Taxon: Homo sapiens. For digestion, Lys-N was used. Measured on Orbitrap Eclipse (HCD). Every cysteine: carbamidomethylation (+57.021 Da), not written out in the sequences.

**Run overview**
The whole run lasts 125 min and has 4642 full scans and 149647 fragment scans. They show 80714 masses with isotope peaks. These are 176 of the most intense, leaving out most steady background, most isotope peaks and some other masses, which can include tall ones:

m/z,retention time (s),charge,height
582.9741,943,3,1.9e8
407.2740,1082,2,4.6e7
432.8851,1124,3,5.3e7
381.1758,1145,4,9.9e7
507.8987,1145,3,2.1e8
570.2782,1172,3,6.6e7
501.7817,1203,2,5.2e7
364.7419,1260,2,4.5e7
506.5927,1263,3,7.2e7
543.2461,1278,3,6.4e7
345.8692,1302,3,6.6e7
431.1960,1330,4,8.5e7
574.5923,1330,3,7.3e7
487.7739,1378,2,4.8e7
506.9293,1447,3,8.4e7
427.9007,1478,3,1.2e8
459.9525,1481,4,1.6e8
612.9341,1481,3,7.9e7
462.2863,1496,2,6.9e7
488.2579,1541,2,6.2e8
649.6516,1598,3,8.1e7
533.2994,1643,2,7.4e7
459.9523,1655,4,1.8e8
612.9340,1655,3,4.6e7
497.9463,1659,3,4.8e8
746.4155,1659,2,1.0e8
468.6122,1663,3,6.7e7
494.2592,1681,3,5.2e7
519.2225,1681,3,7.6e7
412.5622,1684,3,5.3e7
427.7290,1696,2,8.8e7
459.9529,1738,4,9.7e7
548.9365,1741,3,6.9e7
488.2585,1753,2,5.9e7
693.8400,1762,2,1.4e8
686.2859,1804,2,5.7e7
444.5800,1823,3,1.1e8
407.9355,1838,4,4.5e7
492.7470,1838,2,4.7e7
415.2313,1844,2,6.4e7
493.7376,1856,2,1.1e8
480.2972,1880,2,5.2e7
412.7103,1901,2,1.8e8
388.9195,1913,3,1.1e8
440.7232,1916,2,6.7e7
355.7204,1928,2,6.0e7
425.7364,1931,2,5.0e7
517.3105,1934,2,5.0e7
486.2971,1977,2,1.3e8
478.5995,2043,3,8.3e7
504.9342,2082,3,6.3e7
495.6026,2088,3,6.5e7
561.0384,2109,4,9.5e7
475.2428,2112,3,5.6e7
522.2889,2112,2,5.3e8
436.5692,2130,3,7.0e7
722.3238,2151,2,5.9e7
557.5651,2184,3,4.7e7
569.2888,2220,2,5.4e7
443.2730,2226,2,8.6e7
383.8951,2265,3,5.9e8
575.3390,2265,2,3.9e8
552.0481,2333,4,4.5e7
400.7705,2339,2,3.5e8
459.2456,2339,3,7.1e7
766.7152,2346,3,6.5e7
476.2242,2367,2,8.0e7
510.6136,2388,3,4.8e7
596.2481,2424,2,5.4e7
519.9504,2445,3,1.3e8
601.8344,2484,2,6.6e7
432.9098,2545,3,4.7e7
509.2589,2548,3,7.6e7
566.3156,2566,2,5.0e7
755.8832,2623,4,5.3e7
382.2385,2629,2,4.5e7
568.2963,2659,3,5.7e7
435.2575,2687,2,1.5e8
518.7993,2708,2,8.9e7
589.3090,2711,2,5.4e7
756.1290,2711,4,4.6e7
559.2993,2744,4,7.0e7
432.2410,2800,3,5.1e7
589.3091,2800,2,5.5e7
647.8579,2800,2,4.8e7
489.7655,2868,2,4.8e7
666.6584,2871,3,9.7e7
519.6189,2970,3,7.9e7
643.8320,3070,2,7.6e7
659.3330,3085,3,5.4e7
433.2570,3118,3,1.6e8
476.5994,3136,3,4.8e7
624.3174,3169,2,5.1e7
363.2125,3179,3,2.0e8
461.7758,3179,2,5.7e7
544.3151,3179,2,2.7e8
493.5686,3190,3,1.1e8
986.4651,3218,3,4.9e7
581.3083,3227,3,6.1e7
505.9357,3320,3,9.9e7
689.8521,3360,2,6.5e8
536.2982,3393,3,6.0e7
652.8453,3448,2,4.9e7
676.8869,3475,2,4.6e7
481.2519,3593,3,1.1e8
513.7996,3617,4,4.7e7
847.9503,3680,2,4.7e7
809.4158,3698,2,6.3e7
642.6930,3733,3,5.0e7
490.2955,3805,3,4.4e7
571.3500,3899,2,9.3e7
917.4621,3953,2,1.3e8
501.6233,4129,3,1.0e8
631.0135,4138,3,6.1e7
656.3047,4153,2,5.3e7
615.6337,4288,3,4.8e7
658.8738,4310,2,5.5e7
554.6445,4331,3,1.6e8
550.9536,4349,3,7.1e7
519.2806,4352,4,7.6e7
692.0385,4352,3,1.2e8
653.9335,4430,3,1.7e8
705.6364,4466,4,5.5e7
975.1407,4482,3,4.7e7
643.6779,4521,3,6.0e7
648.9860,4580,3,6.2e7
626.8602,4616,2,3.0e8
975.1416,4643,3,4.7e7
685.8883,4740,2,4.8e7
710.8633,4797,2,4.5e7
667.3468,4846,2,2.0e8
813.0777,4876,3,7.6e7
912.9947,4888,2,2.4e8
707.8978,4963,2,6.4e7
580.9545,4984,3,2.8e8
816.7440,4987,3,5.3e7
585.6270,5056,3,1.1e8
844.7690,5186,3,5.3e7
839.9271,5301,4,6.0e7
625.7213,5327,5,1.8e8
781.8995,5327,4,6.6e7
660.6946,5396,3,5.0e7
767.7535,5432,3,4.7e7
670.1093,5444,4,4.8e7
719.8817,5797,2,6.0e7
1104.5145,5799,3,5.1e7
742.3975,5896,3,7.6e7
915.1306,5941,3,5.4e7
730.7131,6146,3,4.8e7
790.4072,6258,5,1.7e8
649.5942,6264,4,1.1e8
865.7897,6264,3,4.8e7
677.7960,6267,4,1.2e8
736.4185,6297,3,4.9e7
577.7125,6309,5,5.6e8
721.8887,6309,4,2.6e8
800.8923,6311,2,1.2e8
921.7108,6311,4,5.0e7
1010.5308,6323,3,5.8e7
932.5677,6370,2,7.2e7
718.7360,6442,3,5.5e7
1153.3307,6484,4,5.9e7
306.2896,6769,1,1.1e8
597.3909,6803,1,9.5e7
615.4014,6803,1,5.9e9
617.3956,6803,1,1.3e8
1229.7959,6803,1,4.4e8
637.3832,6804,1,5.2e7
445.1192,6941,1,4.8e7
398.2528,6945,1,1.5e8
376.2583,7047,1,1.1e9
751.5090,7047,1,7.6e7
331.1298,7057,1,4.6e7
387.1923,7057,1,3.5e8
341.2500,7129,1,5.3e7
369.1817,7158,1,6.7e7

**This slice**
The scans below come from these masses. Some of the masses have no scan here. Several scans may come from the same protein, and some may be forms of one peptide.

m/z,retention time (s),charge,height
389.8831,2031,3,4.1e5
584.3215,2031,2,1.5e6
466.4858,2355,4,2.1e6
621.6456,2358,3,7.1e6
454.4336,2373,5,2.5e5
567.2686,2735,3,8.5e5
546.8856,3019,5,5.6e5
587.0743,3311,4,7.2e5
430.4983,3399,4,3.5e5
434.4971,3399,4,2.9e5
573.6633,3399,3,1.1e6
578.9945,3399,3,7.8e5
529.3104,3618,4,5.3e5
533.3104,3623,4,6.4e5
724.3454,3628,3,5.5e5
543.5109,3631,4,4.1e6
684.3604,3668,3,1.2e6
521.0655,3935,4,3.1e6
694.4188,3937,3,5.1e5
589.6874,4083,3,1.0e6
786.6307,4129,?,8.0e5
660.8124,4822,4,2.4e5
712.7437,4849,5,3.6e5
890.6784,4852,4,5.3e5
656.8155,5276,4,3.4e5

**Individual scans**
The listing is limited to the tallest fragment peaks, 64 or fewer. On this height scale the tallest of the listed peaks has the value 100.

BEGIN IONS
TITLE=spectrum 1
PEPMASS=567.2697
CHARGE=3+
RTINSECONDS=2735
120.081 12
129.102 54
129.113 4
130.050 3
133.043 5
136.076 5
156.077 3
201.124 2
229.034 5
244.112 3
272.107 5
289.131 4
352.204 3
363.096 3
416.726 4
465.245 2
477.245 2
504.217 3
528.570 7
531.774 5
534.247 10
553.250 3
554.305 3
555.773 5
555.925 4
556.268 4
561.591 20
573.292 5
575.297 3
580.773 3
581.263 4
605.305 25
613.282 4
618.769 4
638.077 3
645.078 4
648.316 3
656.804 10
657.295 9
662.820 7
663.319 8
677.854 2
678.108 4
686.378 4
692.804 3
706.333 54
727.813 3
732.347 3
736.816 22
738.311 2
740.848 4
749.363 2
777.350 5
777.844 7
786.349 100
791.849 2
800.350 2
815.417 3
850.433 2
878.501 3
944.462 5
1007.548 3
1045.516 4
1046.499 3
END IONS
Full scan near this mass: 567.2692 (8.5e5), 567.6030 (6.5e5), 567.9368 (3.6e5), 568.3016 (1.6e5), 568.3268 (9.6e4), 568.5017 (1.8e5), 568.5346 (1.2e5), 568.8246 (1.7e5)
Peak identities:
120.081	immonium F
129.113	immonium R
133.043	immonium C(cam)
272.107	b2-NH3
289.131	b2
352.204	y5++
363.096	CSD internal
416.726	y6++
531.774	y8++
561.591	prec-NH3+++
573.292	y4-NH3
605.305	y9++
662.820	y10++
663.319	y10++ isotope
686.378	y5-NH3
706.333	y11++
777.350	y12-H2O++
777.844	y12-NH3++
786.349	y12++
791.849	b12++
815.417	y6-NH3
944.462	y7-NH3
1045.516	y8-NH3
Call: KCSDFTEEICRRV (0.99)
From: Isocitrate dehydrogenase [NAD] subunit alpha, mitochondrial (IDH3A, P50213)

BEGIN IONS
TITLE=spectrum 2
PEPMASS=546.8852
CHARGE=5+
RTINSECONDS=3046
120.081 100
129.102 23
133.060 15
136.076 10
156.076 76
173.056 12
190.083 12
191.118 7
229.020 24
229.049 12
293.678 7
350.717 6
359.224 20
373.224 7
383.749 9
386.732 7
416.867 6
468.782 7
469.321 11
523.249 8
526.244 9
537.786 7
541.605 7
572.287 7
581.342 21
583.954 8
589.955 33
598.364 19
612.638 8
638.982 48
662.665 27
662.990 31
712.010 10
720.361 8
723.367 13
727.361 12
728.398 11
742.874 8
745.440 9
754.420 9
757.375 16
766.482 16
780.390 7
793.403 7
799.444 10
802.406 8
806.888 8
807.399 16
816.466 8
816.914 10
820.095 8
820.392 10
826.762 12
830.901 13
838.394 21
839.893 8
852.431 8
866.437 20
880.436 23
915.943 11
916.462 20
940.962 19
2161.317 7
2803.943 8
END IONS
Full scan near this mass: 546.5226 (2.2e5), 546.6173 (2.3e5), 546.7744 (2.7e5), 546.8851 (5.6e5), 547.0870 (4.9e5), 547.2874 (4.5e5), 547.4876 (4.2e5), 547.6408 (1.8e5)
Peak identities:
120.081	immonium F
136.076	immonium Y
156.076	y1
373.224	b6++
469.321	b4
537.786	b9-H2O++
581.342	b5-NH3
589.955	y15+++
598.364	b5
638.982	y16+++
662.665	y17+++
727.361	y7
728.398	b6-NH3
745.440	b6
799.444	b7-NH3
802.406	b20+++
816.466	b7
866.437	y8-NH3
915.943	b15-NH3++
Call: KRIAEFAFEYARNNHRSNVTAVH (0.90)
From: Isocitrate dehydrogenase [NAD] subunit alpha, mitochondrial (IDH3A, P50213)

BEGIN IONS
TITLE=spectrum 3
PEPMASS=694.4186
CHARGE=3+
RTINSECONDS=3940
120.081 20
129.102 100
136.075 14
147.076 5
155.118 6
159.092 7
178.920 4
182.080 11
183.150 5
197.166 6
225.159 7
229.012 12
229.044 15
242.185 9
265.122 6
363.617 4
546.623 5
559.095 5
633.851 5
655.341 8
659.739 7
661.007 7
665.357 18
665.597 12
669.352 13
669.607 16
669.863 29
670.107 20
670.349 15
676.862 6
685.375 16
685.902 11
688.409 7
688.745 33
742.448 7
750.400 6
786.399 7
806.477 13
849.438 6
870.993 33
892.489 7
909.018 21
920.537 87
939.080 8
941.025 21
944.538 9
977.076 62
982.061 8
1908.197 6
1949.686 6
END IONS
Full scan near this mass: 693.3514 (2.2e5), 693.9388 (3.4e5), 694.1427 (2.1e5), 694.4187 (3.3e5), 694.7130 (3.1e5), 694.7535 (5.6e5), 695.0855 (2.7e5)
Peak identities:
225.159	b2-NH3
242.185	b2
685.902	y12++
688.409	prec-H2O+++
688.745	prec-NH3+++
742.448	y13++
806.477	y14++
870.993	y15++
920.537	y16++
939.080	b16++
977.076	y17++
Call: KLVEQLRIEAGIERIKVS (0.90)
From: Guanine nucleotide-binding protein G(I)/G(S)/G(O) subunit gamma-7 (GNG7, O60262)

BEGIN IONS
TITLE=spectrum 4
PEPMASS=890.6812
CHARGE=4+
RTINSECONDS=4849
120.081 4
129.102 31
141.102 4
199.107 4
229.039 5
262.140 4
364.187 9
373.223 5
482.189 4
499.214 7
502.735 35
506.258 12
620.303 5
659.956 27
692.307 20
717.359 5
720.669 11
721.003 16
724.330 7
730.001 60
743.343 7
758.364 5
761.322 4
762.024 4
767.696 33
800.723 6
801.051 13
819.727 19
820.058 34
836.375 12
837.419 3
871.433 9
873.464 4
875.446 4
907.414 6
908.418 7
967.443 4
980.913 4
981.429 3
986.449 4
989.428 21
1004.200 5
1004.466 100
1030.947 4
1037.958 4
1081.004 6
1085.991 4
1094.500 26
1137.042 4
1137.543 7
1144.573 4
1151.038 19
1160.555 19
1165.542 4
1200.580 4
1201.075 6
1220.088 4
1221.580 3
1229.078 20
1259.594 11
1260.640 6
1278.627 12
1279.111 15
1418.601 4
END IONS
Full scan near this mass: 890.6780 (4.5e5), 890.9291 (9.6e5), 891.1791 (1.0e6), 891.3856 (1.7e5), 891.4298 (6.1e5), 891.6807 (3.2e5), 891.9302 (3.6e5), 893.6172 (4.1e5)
Peak identities:
120.081	immonium F
262.140	y2
373.223	PFK internal
499.214	PASEN internal
502.735	y9++
506.258	y4
620.303	y5
659.956	b17+++
692.307	b18+++
717.359	b7
730.001	b19+++
761.322	b13++
767.696	b20+++
800.723	b21+++
801.051	b21+++ isotope
819.727	b22+++
820.058	b22+++ isotope
836.375	y7
907.414	y8
908.418	y8 isotope
967.443	b9
980.913	b17-NH3++
986.449	y9-H2O
989.428	b17++
1004.466	y9
1037.958	b18++
1085.991	b19-NH3++
1094.500	b19++
1151.038	b20++
1160.555	y11
1200.580	b21++
1201.075	b21++ isotope
1220.088	b22-H2O++
1229.078	b22++
1278.627	b23++
Call: KAASDLMSYCEQHARNDPLLVGVPASENPFKD (0.90)
From: Guanine nucleotide-binding protein G(I)/G(S)/G(O) subunit gamma-7 (GNG7, O60262)

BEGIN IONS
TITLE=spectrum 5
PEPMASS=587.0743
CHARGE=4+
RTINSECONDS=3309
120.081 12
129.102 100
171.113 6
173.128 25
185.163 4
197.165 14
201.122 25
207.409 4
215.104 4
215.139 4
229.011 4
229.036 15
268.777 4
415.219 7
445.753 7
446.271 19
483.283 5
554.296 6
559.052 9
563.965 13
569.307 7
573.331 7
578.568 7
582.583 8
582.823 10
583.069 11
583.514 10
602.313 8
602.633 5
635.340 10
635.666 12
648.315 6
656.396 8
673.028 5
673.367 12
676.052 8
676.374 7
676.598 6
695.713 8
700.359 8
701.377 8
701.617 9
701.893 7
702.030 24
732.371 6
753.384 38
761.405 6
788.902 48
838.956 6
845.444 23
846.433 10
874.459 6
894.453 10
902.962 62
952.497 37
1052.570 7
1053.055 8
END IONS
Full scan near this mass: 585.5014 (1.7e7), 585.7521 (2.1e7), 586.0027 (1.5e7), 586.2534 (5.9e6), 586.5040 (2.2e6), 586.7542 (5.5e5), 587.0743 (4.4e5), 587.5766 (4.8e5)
Peak identities:
173.128	IS-CO internal
201.122	IS internal
215.104	VD internal
415.219	SLVD internal
445.753	y9++
446.271	y4
563.965	y17+++
582.583	prec-H2O++++
582.823	prec-NH3++++
583.069	prec-NH3++++ isotope
602.313	y18+++
635.340	y19+++
656.396	b6
673.028	y20+++
673.367	y20+++ isotope
702.030	y21+++
753.384	y15++
788.902	y16++
845.444	y17++
894.453	y18-NH3++
902.962	y18++
952.497	y19++
1052.570	y21++
Call: KISLVDLAGSERADSTGAKGTRL (0.90)
From: Kinesin-like protein KIF1A (KIF1A, Q12756) (or a close relative)

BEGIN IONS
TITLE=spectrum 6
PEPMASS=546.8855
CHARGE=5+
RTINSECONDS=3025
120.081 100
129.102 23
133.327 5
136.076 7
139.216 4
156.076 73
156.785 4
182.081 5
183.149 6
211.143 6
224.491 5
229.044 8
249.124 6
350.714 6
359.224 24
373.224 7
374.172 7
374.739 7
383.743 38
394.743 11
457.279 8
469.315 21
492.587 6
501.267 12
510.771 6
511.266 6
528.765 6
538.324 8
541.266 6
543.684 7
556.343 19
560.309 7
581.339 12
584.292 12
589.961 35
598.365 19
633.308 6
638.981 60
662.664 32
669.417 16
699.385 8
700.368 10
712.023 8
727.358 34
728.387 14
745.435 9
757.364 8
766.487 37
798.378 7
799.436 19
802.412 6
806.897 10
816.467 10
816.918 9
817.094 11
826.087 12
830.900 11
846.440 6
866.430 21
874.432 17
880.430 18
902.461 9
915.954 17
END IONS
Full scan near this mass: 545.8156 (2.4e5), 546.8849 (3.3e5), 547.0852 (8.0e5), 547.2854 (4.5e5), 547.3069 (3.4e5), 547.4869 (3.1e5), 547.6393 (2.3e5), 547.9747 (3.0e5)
Same precursor as scan 2 and at about the same time. The peaks in common include scan 2's b6, b6++, b7, b20+++, y1, y15+++, y16+++ and y17+++.
Peak identities:
120.081	immonium F
136.076	immonium Y
156.076	y1
373.224	b6++
492.587	y13+++
510.771	y9++
581.339	b5-NH3
589.961	y15+++
598.365	b5
638.981	y16+++
662.664	y17+++
745.435	b6
799.436	b7-NH3
802.412	b20+++
816.467	b7
826.087	b21+++
915.954	b15-NH3++
Call: KRIAEFAFEYARNNHRSNVTAVH (0.90)
From: Isocitrate dehydrogenase [NAD] subunit alpha, mitochondrial (IDH3A, P50213)

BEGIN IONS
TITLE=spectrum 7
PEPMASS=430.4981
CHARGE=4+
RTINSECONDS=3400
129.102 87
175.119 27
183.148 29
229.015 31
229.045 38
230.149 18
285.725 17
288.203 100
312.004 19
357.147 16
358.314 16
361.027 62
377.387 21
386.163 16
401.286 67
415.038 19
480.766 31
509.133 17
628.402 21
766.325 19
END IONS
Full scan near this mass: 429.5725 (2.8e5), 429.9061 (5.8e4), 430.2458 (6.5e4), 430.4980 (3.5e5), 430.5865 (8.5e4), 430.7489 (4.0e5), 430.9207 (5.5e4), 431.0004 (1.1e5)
Peak identities:
175.119	y1
230.149	b2
288.203	y2
401.286	y3
480.766	b10++
Call: KTPIAAGHPSMNLLLR (0.90)
From: Isocitrate dehydrogenase [NAD] subunit alpha, mitochondrial (IDH3A, P50213)

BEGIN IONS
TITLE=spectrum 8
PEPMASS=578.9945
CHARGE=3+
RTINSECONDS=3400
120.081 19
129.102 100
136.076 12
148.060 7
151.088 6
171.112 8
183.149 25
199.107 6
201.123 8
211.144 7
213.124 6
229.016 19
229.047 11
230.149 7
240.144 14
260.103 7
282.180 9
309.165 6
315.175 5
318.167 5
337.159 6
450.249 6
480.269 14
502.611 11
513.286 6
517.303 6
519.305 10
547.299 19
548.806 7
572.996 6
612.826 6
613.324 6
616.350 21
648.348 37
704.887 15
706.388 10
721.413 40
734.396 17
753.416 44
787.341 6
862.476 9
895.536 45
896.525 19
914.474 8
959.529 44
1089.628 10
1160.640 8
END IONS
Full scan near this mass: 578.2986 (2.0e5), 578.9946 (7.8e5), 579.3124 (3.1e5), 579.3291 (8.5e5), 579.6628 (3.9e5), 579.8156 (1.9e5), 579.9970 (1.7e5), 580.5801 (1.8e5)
Peak identities:
213.124	b2-NH3
230.149	b2
282.180	PIA internal
337.159	AAGH internal
480.269	y8++
502.611	y14+++
547.299	PIAAGH internal
548.806	y9++
572.996	prec-H2O+++
612.826	y11++
613.324	y11++ isotope
616.350	y12-CH4SO++
648.348	y12++
704.887	y13++
721.413	y14-CH4SO++
753.416	y14++
862.476	y7
895.536	y8-CH4SO
959.529	y8
Call: KTPIAAGHPSM[+15.9949]NLLLR (0.90)
From: Isocitrate dehydrogenase [NAD] subunit alpha, mitochondrial (IDH3A, P50213)

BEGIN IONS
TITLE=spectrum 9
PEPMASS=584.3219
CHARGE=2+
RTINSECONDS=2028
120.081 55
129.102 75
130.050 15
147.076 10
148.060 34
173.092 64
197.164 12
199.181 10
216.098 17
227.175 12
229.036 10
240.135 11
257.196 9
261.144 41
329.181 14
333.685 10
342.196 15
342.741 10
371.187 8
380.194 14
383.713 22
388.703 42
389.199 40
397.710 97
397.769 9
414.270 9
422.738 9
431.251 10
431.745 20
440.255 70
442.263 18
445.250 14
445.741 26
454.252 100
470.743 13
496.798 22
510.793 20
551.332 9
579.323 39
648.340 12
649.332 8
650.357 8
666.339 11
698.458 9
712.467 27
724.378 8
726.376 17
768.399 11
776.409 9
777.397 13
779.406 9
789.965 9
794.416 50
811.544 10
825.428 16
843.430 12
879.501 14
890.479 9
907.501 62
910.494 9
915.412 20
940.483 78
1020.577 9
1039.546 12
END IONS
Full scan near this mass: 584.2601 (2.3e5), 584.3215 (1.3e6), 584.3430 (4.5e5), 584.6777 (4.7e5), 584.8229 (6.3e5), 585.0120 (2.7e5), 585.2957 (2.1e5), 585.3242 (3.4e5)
Peak identities:
130.050	y1-H2O
148.060	y1
199.181	LL-CO internal
216.098	SQ internal
227.175	LL internal
240.135	b2-H2O
261.144	y2
329.181	b3
333.685	b6++
388.703	b7-H2O++
389.199	b7-NH3++
397.710	b7++
414.270	a4
442.263	b4
445.250	b8-H2O++
445.741	b8-NH3++
454.252	b8++
510.793	b9++
551.332	a5
579.323	b5
648.340	b6-H2O
649.332	b6-NH3
726.376	y6
776.409	b7-H2O
777.397	b7-NH3
794.416	b7
879.501	a8
890.479	b8-NH3
907.501	b8
910.494	y8
1020.577	b9
1039.546	y9
Call: KEAIHSQLLE (0.99)
From: Prefoldin subunit 1 (PFDN1, O60925)

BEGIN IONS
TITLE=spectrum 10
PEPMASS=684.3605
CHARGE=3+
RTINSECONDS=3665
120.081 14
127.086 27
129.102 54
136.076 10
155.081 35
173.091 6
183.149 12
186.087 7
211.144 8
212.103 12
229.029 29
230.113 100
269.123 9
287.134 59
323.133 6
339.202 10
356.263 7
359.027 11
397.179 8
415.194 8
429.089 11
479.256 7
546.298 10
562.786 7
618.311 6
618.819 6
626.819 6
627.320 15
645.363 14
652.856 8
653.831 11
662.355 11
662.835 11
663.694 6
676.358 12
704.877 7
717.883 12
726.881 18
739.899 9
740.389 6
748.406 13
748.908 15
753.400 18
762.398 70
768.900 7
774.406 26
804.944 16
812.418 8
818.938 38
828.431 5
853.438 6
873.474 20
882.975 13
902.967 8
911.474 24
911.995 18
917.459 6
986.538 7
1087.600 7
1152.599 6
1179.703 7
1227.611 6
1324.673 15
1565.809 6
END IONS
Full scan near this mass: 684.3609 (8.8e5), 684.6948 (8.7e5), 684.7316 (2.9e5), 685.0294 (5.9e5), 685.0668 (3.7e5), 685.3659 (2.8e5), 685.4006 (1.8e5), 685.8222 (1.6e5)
Peak identities:
127.086	GP-CO internal
155.081	GP internal
173.091	TA internal
183.149	PI-CO internal
186.087	QG internal
211.144	PI internal
212.103	y3-H2O
230.113	y3
269.123	y4-H2O
287.134	y4
339.202	PIQ internal
415.194	y5
618.311	b10-NH3++
626.819	b10++
676.358	b11++
717.883	b12-H2O++
726.881	b12++
753.400	b13-H2O++
762.398	b13++
818.938	b14++
882.975	b15++
902.967	b16-NH3++
911.474	b16++
917.459	y17-H2O++
Call: KAPIQWEERNVTAIQGPGG (0.90)
From: Isocitrate dehydrogenase [NAD] subunit alpha, mitochondrial (IDH3A, P50213)
Likely interfering peptide: KKVPQVSTPTLVEVSRNLG (3+), giving b3 356.263, y5 546.298, y6 645.363, y7 774.406, y8 873.474, y10 1087.600, b11 1179.703

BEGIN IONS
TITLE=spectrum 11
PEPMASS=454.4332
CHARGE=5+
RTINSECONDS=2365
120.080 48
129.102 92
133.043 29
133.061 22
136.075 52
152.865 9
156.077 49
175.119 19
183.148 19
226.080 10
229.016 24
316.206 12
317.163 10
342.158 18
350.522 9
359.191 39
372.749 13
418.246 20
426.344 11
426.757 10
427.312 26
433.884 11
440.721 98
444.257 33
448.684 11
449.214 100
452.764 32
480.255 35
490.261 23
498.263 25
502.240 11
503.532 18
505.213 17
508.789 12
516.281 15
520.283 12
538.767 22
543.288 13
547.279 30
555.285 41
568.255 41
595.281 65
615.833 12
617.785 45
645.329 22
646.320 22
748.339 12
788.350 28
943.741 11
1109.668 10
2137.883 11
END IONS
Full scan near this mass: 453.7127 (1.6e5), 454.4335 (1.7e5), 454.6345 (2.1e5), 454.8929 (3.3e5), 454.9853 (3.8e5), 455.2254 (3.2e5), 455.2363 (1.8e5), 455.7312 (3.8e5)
Peak identities:
120.080	immonium F
133.043	immonium C(cam)
136.075	immonium Y
175.119	y1
359.191	y6++
440.721	y7++
444.257	b7++
490.261	y8++
538.767	y9-NH3++
547.279	y9++
645.329	b10++
Call: KRNFILDQCNVYNSGQRR (0.90)
From: Heterogeneous nuclear ribonucleoprotein U-like protein 2 (HNRNPUL2, Q1KMD3)

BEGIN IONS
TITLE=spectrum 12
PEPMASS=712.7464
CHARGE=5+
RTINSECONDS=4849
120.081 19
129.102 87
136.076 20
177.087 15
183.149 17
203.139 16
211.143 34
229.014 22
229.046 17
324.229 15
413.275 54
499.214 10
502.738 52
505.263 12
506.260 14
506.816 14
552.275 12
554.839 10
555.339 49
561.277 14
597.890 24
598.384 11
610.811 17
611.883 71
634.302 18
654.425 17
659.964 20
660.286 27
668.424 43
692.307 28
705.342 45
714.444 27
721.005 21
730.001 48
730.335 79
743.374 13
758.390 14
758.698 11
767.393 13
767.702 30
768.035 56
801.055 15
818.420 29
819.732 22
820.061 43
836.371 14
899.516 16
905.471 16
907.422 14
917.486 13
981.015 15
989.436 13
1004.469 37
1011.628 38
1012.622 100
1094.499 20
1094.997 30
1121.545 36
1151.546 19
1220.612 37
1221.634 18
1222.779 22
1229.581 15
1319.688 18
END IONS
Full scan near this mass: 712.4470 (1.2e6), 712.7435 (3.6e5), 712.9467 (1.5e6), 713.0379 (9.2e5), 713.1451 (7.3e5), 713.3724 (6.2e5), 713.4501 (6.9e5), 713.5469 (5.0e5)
Same neutral mass as scan 4, at another charge and at about the same time. The peaks in common include that scan's b19+++, b20+++, b22+++, y4, y7, y8, y9 and y9++.
Peak identities:
120.081	immonium F
136.076	immonium Y
324.229	PLL internal
499.214	PASEN internal
502.738	y9++
506.260	y4
552.275	y10++
659.964	b17+++
692.307	b18+++
730.001	b19+++
730.335	b19+++ isotope
767.702	b20+++
768.035	b20+++ isotope
819.732	b22+++
820.061	b22+++ isotope
836.371	y7
907.422	y8
989.436	b17++
1004.469	y9
1094.499	b19++
1094.997	b19++ isotope
Call: KAASDLMSYCEQHARNDPLLVGVPASENPFKD (0.90)
From: Guanine nucleotide-binding protein G(I)/G(S)/G(O) subunit gamma-7 (GNG7, O60262)
Likely interfering peptide: KETLGTGAFSEVVLAEEKATG (3+), giving y2 177.087, y5 505.263, y6 634.302, y7 705.342, b9 905.471, b11 1121.545, b12 1220.612, b13 1319.688

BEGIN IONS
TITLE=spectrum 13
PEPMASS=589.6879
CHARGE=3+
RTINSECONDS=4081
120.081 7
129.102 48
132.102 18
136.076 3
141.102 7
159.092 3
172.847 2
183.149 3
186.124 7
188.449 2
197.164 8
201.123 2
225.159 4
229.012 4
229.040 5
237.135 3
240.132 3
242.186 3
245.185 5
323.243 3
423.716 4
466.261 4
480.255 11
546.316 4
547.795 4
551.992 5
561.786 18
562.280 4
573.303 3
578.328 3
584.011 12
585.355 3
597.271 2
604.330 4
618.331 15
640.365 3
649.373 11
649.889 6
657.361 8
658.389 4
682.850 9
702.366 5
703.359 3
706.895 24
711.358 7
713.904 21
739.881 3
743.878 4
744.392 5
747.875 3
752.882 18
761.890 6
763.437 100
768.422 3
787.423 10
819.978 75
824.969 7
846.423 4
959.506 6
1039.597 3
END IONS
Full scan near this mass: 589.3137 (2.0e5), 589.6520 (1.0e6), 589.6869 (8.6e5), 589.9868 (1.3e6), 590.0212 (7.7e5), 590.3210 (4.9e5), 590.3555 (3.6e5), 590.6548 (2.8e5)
Compared with scan 3, the neutral mass is about 314.19 Da lighter. The peaks in common include that scan's b2. Moved by the same mass, divided by the ion's charge: that scan's y13++ to 585.355 (y10++ here), y14++ to 649.373 (y11++ here), y15++ to 713.904 (y12++ here), y16++ to 763.437 (y13++ here), y17++ to 819.978 (y14++ here).
Peak identities:
132.102	y1
225.159	b2-NH3
242.186	b2
323.243	b3-H2O
584.011	prec-NH3+++
585.355	y10++
649.373	y11++
658.389	y6
713.904	y12++
763.437	y13++
787.423	y7
819.978	y14++
1039.597	y9-NH3
Call: KLVEQLRIEAGIERI (0.99)
From: Guanine nucleotide-binding protein G(I)/G(S)/G(O) subunit gamma-7 (GNG7, O60262)

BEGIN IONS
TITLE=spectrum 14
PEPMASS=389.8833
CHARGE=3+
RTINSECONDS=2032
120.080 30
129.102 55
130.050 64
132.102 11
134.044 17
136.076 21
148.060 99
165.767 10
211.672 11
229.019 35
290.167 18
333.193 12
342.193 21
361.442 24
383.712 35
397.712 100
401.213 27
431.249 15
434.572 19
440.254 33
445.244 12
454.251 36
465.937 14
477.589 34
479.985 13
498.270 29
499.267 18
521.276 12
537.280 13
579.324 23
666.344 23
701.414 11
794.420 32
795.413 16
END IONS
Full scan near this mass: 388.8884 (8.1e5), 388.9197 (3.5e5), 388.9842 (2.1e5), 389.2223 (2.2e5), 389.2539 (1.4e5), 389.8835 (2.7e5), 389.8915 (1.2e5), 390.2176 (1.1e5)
Same neutral mass as scan 9, in a different charge state and at about the same time. Recurring here: that scan's b5, b7, b7++, b8++ and y1.
Peak identities:
130.050	y1-H2O
148.060	y1
290.167	b5++
397.712	b7++
445.244	b8-H2O++
454.251	b8++
579.324	b5
666.344	b6
794.420	b7
Call: KEAIHSQLLE (0.99)
From: Prefoldin subunit 1 (PFDN1, O60925)

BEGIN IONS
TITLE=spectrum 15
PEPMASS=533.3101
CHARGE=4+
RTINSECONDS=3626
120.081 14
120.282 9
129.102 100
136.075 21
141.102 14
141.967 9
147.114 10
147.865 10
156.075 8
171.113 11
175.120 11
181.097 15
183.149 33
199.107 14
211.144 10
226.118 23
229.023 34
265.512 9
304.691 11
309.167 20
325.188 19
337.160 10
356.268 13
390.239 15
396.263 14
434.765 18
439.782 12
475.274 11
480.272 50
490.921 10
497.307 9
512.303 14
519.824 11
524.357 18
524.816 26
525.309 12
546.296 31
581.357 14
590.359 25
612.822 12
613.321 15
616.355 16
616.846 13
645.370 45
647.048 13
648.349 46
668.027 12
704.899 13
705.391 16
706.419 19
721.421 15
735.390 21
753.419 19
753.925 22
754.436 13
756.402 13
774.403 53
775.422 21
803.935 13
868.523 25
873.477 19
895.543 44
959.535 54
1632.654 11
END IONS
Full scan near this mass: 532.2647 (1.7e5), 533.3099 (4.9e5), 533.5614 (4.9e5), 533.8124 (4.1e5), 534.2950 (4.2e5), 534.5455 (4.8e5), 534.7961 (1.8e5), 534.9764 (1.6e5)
Relative to scan 8, the neutral mass is about 395.25 Da heavier. The peaks in common include scan 8's y8, y8++, y12++, y13++ and y14++.
Peak identities:
175.120	y1
304.691	b6-NH3++
337.160	AAGH internal
396.263	b4
480.272	y8++
524.357	b5
648.349	y12++
704.899	y13++
721.421	y14-CH4SO++
753.419	y14++
753.925	y14++ isotope
803.935	y15++
895.543	y8-CH4SO
959.535	y8
Call: KGPLKTPIAAGHPSM[+15.9949]NLLLR (0.90)
From: Isocitrate dehydrogenase [NAD] subunit alpha, mitochondrial (IDH3A, P50213)

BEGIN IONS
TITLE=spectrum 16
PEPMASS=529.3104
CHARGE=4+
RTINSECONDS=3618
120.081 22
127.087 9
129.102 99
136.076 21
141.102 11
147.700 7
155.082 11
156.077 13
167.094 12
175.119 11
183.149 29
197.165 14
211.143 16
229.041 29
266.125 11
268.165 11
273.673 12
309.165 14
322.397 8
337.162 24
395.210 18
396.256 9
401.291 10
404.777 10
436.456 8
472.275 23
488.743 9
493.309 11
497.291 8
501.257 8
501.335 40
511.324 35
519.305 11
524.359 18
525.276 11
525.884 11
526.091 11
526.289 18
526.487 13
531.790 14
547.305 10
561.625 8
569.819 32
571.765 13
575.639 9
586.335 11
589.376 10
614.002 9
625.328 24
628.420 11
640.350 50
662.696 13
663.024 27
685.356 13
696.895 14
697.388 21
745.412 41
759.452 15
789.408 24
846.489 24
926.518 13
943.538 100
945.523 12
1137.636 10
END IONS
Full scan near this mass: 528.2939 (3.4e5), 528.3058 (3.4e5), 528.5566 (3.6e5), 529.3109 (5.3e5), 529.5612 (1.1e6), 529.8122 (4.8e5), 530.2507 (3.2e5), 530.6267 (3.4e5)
Compared with scan 15, this peptide measures about 16.00 Da lighter. The peaks in common include that scan's b4, b5 and y1. Moved by the same mass, divided by the ion's charge: that scan's y8 to 943.538, y8++ to 472.275, y12++ to 640.350, y13++ to 696.895, y14++ to 745.412.
Peak identities:
175.119	y1
266.125	AGH internal
268.165	GPL internal
337.162	AAGH internal
396.256	b4
401.291	y3
472.275	y8++
497.291	y14+++
524.359	b5
531.790	y9-H2O++
628.420	y5
640.350	y12++
696.895	y13++
745.412	y14++
759.452	y6
846.489	y7
926.518	y8-NH3
943.538	y8
1137.636	y10
Call: KGPLKTPIAAGHPSMNLLLR (0.99)
From: Isocitrate dehydrogenase [NAD] subunit alpha, mitochondrial (IDH3A, P50213)

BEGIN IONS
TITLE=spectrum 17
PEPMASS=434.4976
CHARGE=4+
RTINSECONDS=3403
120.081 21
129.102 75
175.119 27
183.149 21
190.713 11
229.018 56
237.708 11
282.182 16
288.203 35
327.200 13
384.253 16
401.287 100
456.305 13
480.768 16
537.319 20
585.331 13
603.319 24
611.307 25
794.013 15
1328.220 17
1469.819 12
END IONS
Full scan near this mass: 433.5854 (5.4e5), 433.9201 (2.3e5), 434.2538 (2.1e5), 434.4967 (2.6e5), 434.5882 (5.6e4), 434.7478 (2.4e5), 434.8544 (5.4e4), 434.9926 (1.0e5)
Relative to scan 7, this peptide measures about 16.00 Da heavier. The peaks in common include scan 7's b10++, y1, y2 and y3.
Peak identities:
175.119	y1
282.182	PIA internal
288.203	y2
327.200	b3
401.287	y3
480.768	b10++
611.307	b12++
Call: KTPIAAGHPSM[+15.9949]NLLLR (0.90)
From: Isocitrate dehydrogenase [NAD] subunit alpha, mitochondrial (IDH3A, P50213)

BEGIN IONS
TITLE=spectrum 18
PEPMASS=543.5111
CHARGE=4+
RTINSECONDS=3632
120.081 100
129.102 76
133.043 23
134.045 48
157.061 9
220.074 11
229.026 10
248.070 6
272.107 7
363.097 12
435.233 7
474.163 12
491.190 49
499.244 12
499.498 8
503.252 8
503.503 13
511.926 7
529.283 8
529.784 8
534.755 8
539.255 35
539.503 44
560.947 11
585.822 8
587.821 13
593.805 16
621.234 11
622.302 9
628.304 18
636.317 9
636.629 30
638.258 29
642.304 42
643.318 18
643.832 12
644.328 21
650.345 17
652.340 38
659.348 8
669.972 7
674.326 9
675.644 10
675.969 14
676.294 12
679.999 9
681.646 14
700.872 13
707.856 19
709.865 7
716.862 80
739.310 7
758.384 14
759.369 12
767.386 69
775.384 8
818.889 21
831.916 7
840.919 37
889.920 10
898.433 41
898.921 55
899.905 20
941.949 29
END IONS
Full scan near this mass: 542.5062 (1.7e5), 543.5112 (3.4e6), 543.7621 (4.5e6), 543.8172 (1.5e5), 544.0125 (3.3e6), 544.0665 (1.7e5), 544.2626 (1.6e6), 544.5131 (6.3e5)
Compared with scan 1, this peptide measures about 471.23 Da heavier. Shifted by that mass, divided by the ion's charge: scan 1's y5++ to 587.821 (y9++ here), y6++ to 652.340 (y10++ here), y8++ to 767.386 (y12++ here), y9++ to 840.919 (y13++ here), y10++ to 898.433 (y14++ here).
Peak identities:
120.081	immonium F
133.043	immonium C(cam)
134.045	y1
220.074	CS-CO internal
248.070	CS internal
272.107	b2-NH3
363.097	CSD internal
435.233	y10+++
474.163	b4-NH3
491.190	b4
511.926	y12+++
539.255	prec-NH3++++
539.503	prec-NH3++++ isotope
560.947	y13+++
587.821	y9++
621.234	b5-NH3
628.304	y15+++
638.258	b5
642.304	b15+++
643.832	y10-NH3++
652.340	y10++
679.999	b16+++
681.646	y16+++
707.856	y11-H2O++
716.862	y11++
739.310	b6
758.384	y12-H2O++
767.386	y12++
831.916	y13-H2O++
840.919	y13++
889.920	y14-NH3++
898.433	y14++
941.949	y15++
Call: KCSDFTEEICRRVKDLD (0.99)
From: Isocitrate dehydrogenase [NAD] subunit alpha, mitochondrial (IDH3A, P50213)

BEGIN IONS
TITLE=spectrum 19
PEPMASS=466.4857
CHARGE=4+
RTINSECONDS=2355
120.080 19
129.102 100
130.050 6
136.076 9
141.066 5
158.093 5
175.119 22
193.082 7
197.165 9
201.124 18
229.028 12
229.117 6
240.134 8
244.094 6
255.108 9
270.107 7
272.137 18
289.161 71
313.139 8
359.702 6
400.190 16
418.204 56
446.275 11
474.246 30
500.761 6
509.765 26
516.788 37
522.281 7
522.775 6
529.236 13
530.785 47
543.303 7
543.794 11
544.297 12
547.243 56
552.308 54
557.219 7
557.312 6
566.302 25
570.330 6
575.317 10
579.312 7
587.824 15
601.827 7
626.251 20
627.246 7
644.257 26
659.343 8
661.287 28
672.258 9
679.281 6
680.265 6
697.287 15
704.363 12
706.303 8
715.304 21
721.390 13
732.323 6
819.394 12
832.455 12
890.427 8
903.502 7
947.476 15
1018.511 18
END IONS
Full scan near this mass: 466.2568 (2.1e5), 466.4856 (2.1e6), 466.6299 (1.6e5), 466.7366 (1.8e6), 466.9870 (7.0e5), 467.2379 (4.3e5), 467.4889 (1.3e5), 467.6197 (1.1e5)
Peak identities:
120.080	immonium F
158.093	y1-NH3
175.119	y1
201.124	DI-CO internal
229.117	DI internal
244.094	NE internal
272.137	y2-NH3
289.161	y2
400.190	y3-H2O
418.204	y3
446.275	b4
474.246	b8++
529.236	y4-H2O
530.785	b9++
547.243	y4
557.312	b5-H2O
566.302	b10++
575.317	b5
601.827	b11++
644.257	y5-NH3
661.287	y5
704.363	b6
715.304	y6-NH3
732.323	y6
832.455	b7
947.476	b8
Call: KIGFEEKDIAANEENR (0.99)
From: Adapter SH3BGRL (SH3BGRL, O75368)

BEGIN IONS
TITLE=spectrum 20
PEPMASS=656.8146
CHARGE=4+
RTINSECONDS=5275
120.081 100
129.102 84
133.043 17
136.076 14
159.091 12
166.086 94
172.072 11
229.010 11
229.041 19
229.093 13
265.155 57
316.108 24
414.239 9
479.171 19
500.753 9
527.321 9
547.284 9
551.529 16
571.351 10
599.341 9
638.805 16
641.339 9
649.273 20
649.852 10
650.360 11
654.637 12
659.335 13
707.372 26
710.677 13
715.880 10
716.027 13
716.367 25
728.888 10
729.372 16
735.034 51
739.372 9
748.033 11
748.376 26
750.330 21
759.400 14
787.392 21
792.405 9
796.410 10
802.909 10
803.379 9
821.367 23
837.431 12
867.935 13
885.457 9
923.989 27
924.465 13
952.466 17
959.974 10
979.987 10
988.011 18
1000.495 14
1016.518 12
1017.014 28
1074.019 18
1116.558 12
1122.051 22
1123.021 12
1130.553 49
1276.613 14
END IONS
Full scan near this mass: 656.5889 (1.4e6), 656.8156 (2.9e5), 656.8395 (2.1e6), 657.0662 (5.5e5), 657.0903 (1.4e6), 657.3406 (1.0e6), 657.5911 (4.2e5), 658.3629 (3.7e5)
Peak identities:
133.043	immonium C(cam)
136.076	immonium Y
159.091	immonium W
316.108	y2
479.171	y3
599.341	b5
641.339	b12-NH3++
649.273	y5
649.852	b12++
650.360	b12++ isotope
659.335	b18+++
707.372	b13++
716.027	b20+++
716.367	b20+++ isotope
750.330	y6
787.392	b14++
821.367	y7
979.987	b18-NH3++
1017.014	b19++
Call: KLDELGSKGLWADCVMATGLYHC (0.90)
From: Claudin-11 (CLDN11, O75508)

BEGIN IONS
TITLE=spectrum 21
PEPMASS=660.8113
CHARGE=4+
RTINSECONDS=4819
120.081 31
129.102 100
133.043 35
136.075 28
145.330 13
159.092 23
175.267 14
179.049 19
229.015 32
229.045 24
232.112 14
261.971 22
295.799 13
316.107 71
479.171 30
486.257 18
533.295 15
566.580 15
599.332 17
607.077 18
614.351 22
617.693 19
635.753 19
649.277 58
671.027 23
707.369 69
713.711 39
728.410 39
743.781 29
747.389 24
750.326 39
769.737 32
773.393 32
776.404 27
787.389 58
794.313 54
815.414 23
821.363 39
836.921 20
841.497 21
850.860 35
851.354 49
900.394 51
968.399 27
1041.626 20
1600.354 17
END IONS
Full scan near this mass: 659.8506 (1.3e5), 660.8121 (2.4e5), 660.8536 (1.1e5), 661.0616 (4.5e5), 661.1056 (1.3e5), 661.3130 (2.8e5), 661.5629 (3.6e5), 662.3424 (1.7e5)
Relative to scan 20, this peptide measures about 15.99 Da heavier. The peaks in common include that scan's b13++, b14++, y2, y3, y5, y6 and y7.
Peak identities:
133.043	immonium C(cam)
136.075	immonium Y
159.092	immonium W
179.049	y1
316.107	y2
479.171	y3
486.257	b4
649.277	y5
707.369	b13++
750.326	y6
787.389	b14++
821.363	y7
836.921	b15++
968.399	y8
Call: KLDELGSKGLWADCVM[+15.9949]ATGLYHC (0.99)
From: Claudin-11 (CLDN11, O75508)

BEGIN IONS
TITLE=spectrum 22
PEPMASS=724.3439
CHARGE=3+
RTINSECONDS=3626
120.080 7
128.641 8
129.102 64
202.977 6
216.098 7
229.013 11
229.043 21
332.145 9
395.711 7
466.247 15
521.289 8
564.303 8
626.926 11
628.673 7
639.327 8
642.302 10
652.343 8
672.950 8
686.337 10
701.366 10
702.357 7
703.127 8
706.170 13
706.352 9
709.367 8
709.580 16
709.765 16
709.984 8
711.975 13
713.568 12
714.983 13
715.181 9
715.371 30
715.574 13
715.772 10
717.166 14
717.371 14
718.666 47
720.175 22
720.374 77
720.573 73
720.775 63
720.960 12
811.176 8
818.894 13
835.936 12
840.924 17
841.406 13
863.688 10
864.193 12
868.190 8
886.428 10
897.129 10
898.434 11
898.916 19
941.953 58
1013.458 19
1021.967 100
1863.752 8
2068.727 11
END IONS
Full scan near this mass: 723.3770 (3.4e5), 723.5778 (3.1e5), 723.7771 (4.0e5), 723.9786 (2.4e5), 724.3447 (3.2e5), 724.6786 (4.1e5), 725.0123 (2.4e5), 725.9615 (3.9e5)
Same neutral mass as scan 18, at another charge and at about the same time. The peaks in common include scan 18's y10++, y13++, y14++ and y15++.
Peak identities:
120.080	immonium F
652.343	y10++
718.666	prec-NH3+++
840.924	y13++
898.434	y14++
941.953	y15++
1013.458	y16-NH3++
1021.967	y16++
Call: KCSDFTEEICRRVKDLD (0.90)
From: Isocitrate dehydrogenase [NAD] subunit alpha, mitochondrial (IDH3A, P50213)

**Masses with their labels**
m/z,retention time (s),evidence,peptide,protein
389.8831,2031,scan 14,KEAIHSQLLE,PFDN1
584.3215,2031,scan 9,KEAIHSQLLE,PFDN1
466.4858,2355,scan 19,KIGFEEKDIAANEENR,SH3BGRL
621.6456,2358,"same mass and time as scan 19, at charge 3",KIGFEEKDIAANEENR,SH3BGRL
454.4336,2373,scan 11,KRNFILDQCNVYNSGQRR,HNRNPUL2
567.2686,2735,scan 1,KCSDFTEEICRRV,IDH3A
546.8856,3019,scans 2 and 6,KRIAEFAFEYARNNHRSNVTAVH,IDH3A
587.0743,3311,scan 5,KISLVDLAGSERADSTGAKGTRL,KIF1A (or a close relative)
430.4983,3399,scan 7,KTPIAAGHPSMNLLLR,IDH3A
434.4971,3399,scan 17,KTPIAAGHPSM[+15.9949]NLLLR,IDH3A
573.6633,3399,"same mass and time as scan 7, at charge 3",KTPIAAGHPSMNLLLR,IDH3A
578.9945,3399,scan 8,KTPIAAGHPSM[+15.9949]NLLLR,IDH3A
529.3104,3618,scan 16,KGPLKTPIAAGHPSMNLLLR,IDH3A
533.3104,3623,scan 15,KGPLKTPIAAGHPSM[+15.9949]NLLLR,IDH3A
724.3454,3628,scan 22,KCSDFTEEICRRVKDLD,IDH3A
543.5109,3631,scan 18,KCSDFTEEICRRVKDLD,IDH3A
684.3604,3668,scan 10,KAPIQWEERNVTAIQGPGG,IDH3A
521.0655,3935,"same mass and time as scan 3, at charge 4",KLVEQLRIEAGIERIKVS,GNG7
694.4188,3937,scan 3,KLVEQLRIEAGIERIKVS,GNG7
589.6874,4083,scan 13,KLVEQLRIEAGIERI,GNG7
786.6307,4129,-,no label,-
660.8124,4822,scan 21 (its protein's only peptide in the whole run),KLDELGSKGLWADCVM[+15.9949]ATGLYHC,CLDN11 (rests on one peptide)
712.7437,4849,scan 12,KAASDLMSYCEQHARNDPLLVGVPASENPFKD,GNG7
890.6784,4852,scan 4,KAASDLMSYCEQHARNDPLLVGVPASENPFKD,GNG7
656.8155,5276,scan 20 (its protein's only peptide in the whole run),KLDELGSKGLWADCVMATGLYHC,CLDN11 (rests on one peptide)

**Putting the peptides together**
- Scans 1, 2, 6, 7, 8, 10, 15, 16, 17, 18 and 22: 6 peptides of Isocitrate dehydrogenase [NAD] subunit alpha, mitochondrial (IDH3A, P50213). These scans cover residues 58-76, 96-115, 177-199 and 350-366 of its 366 residues.
- Scans 3, 4, 12 and 13: 3 peptides of Guanine nucleotide-binding protein G(I)/G(S)/G(O) subunit gamma-7 (GNG7, O60262). These scans cover residues 12-61 of its 68 residues.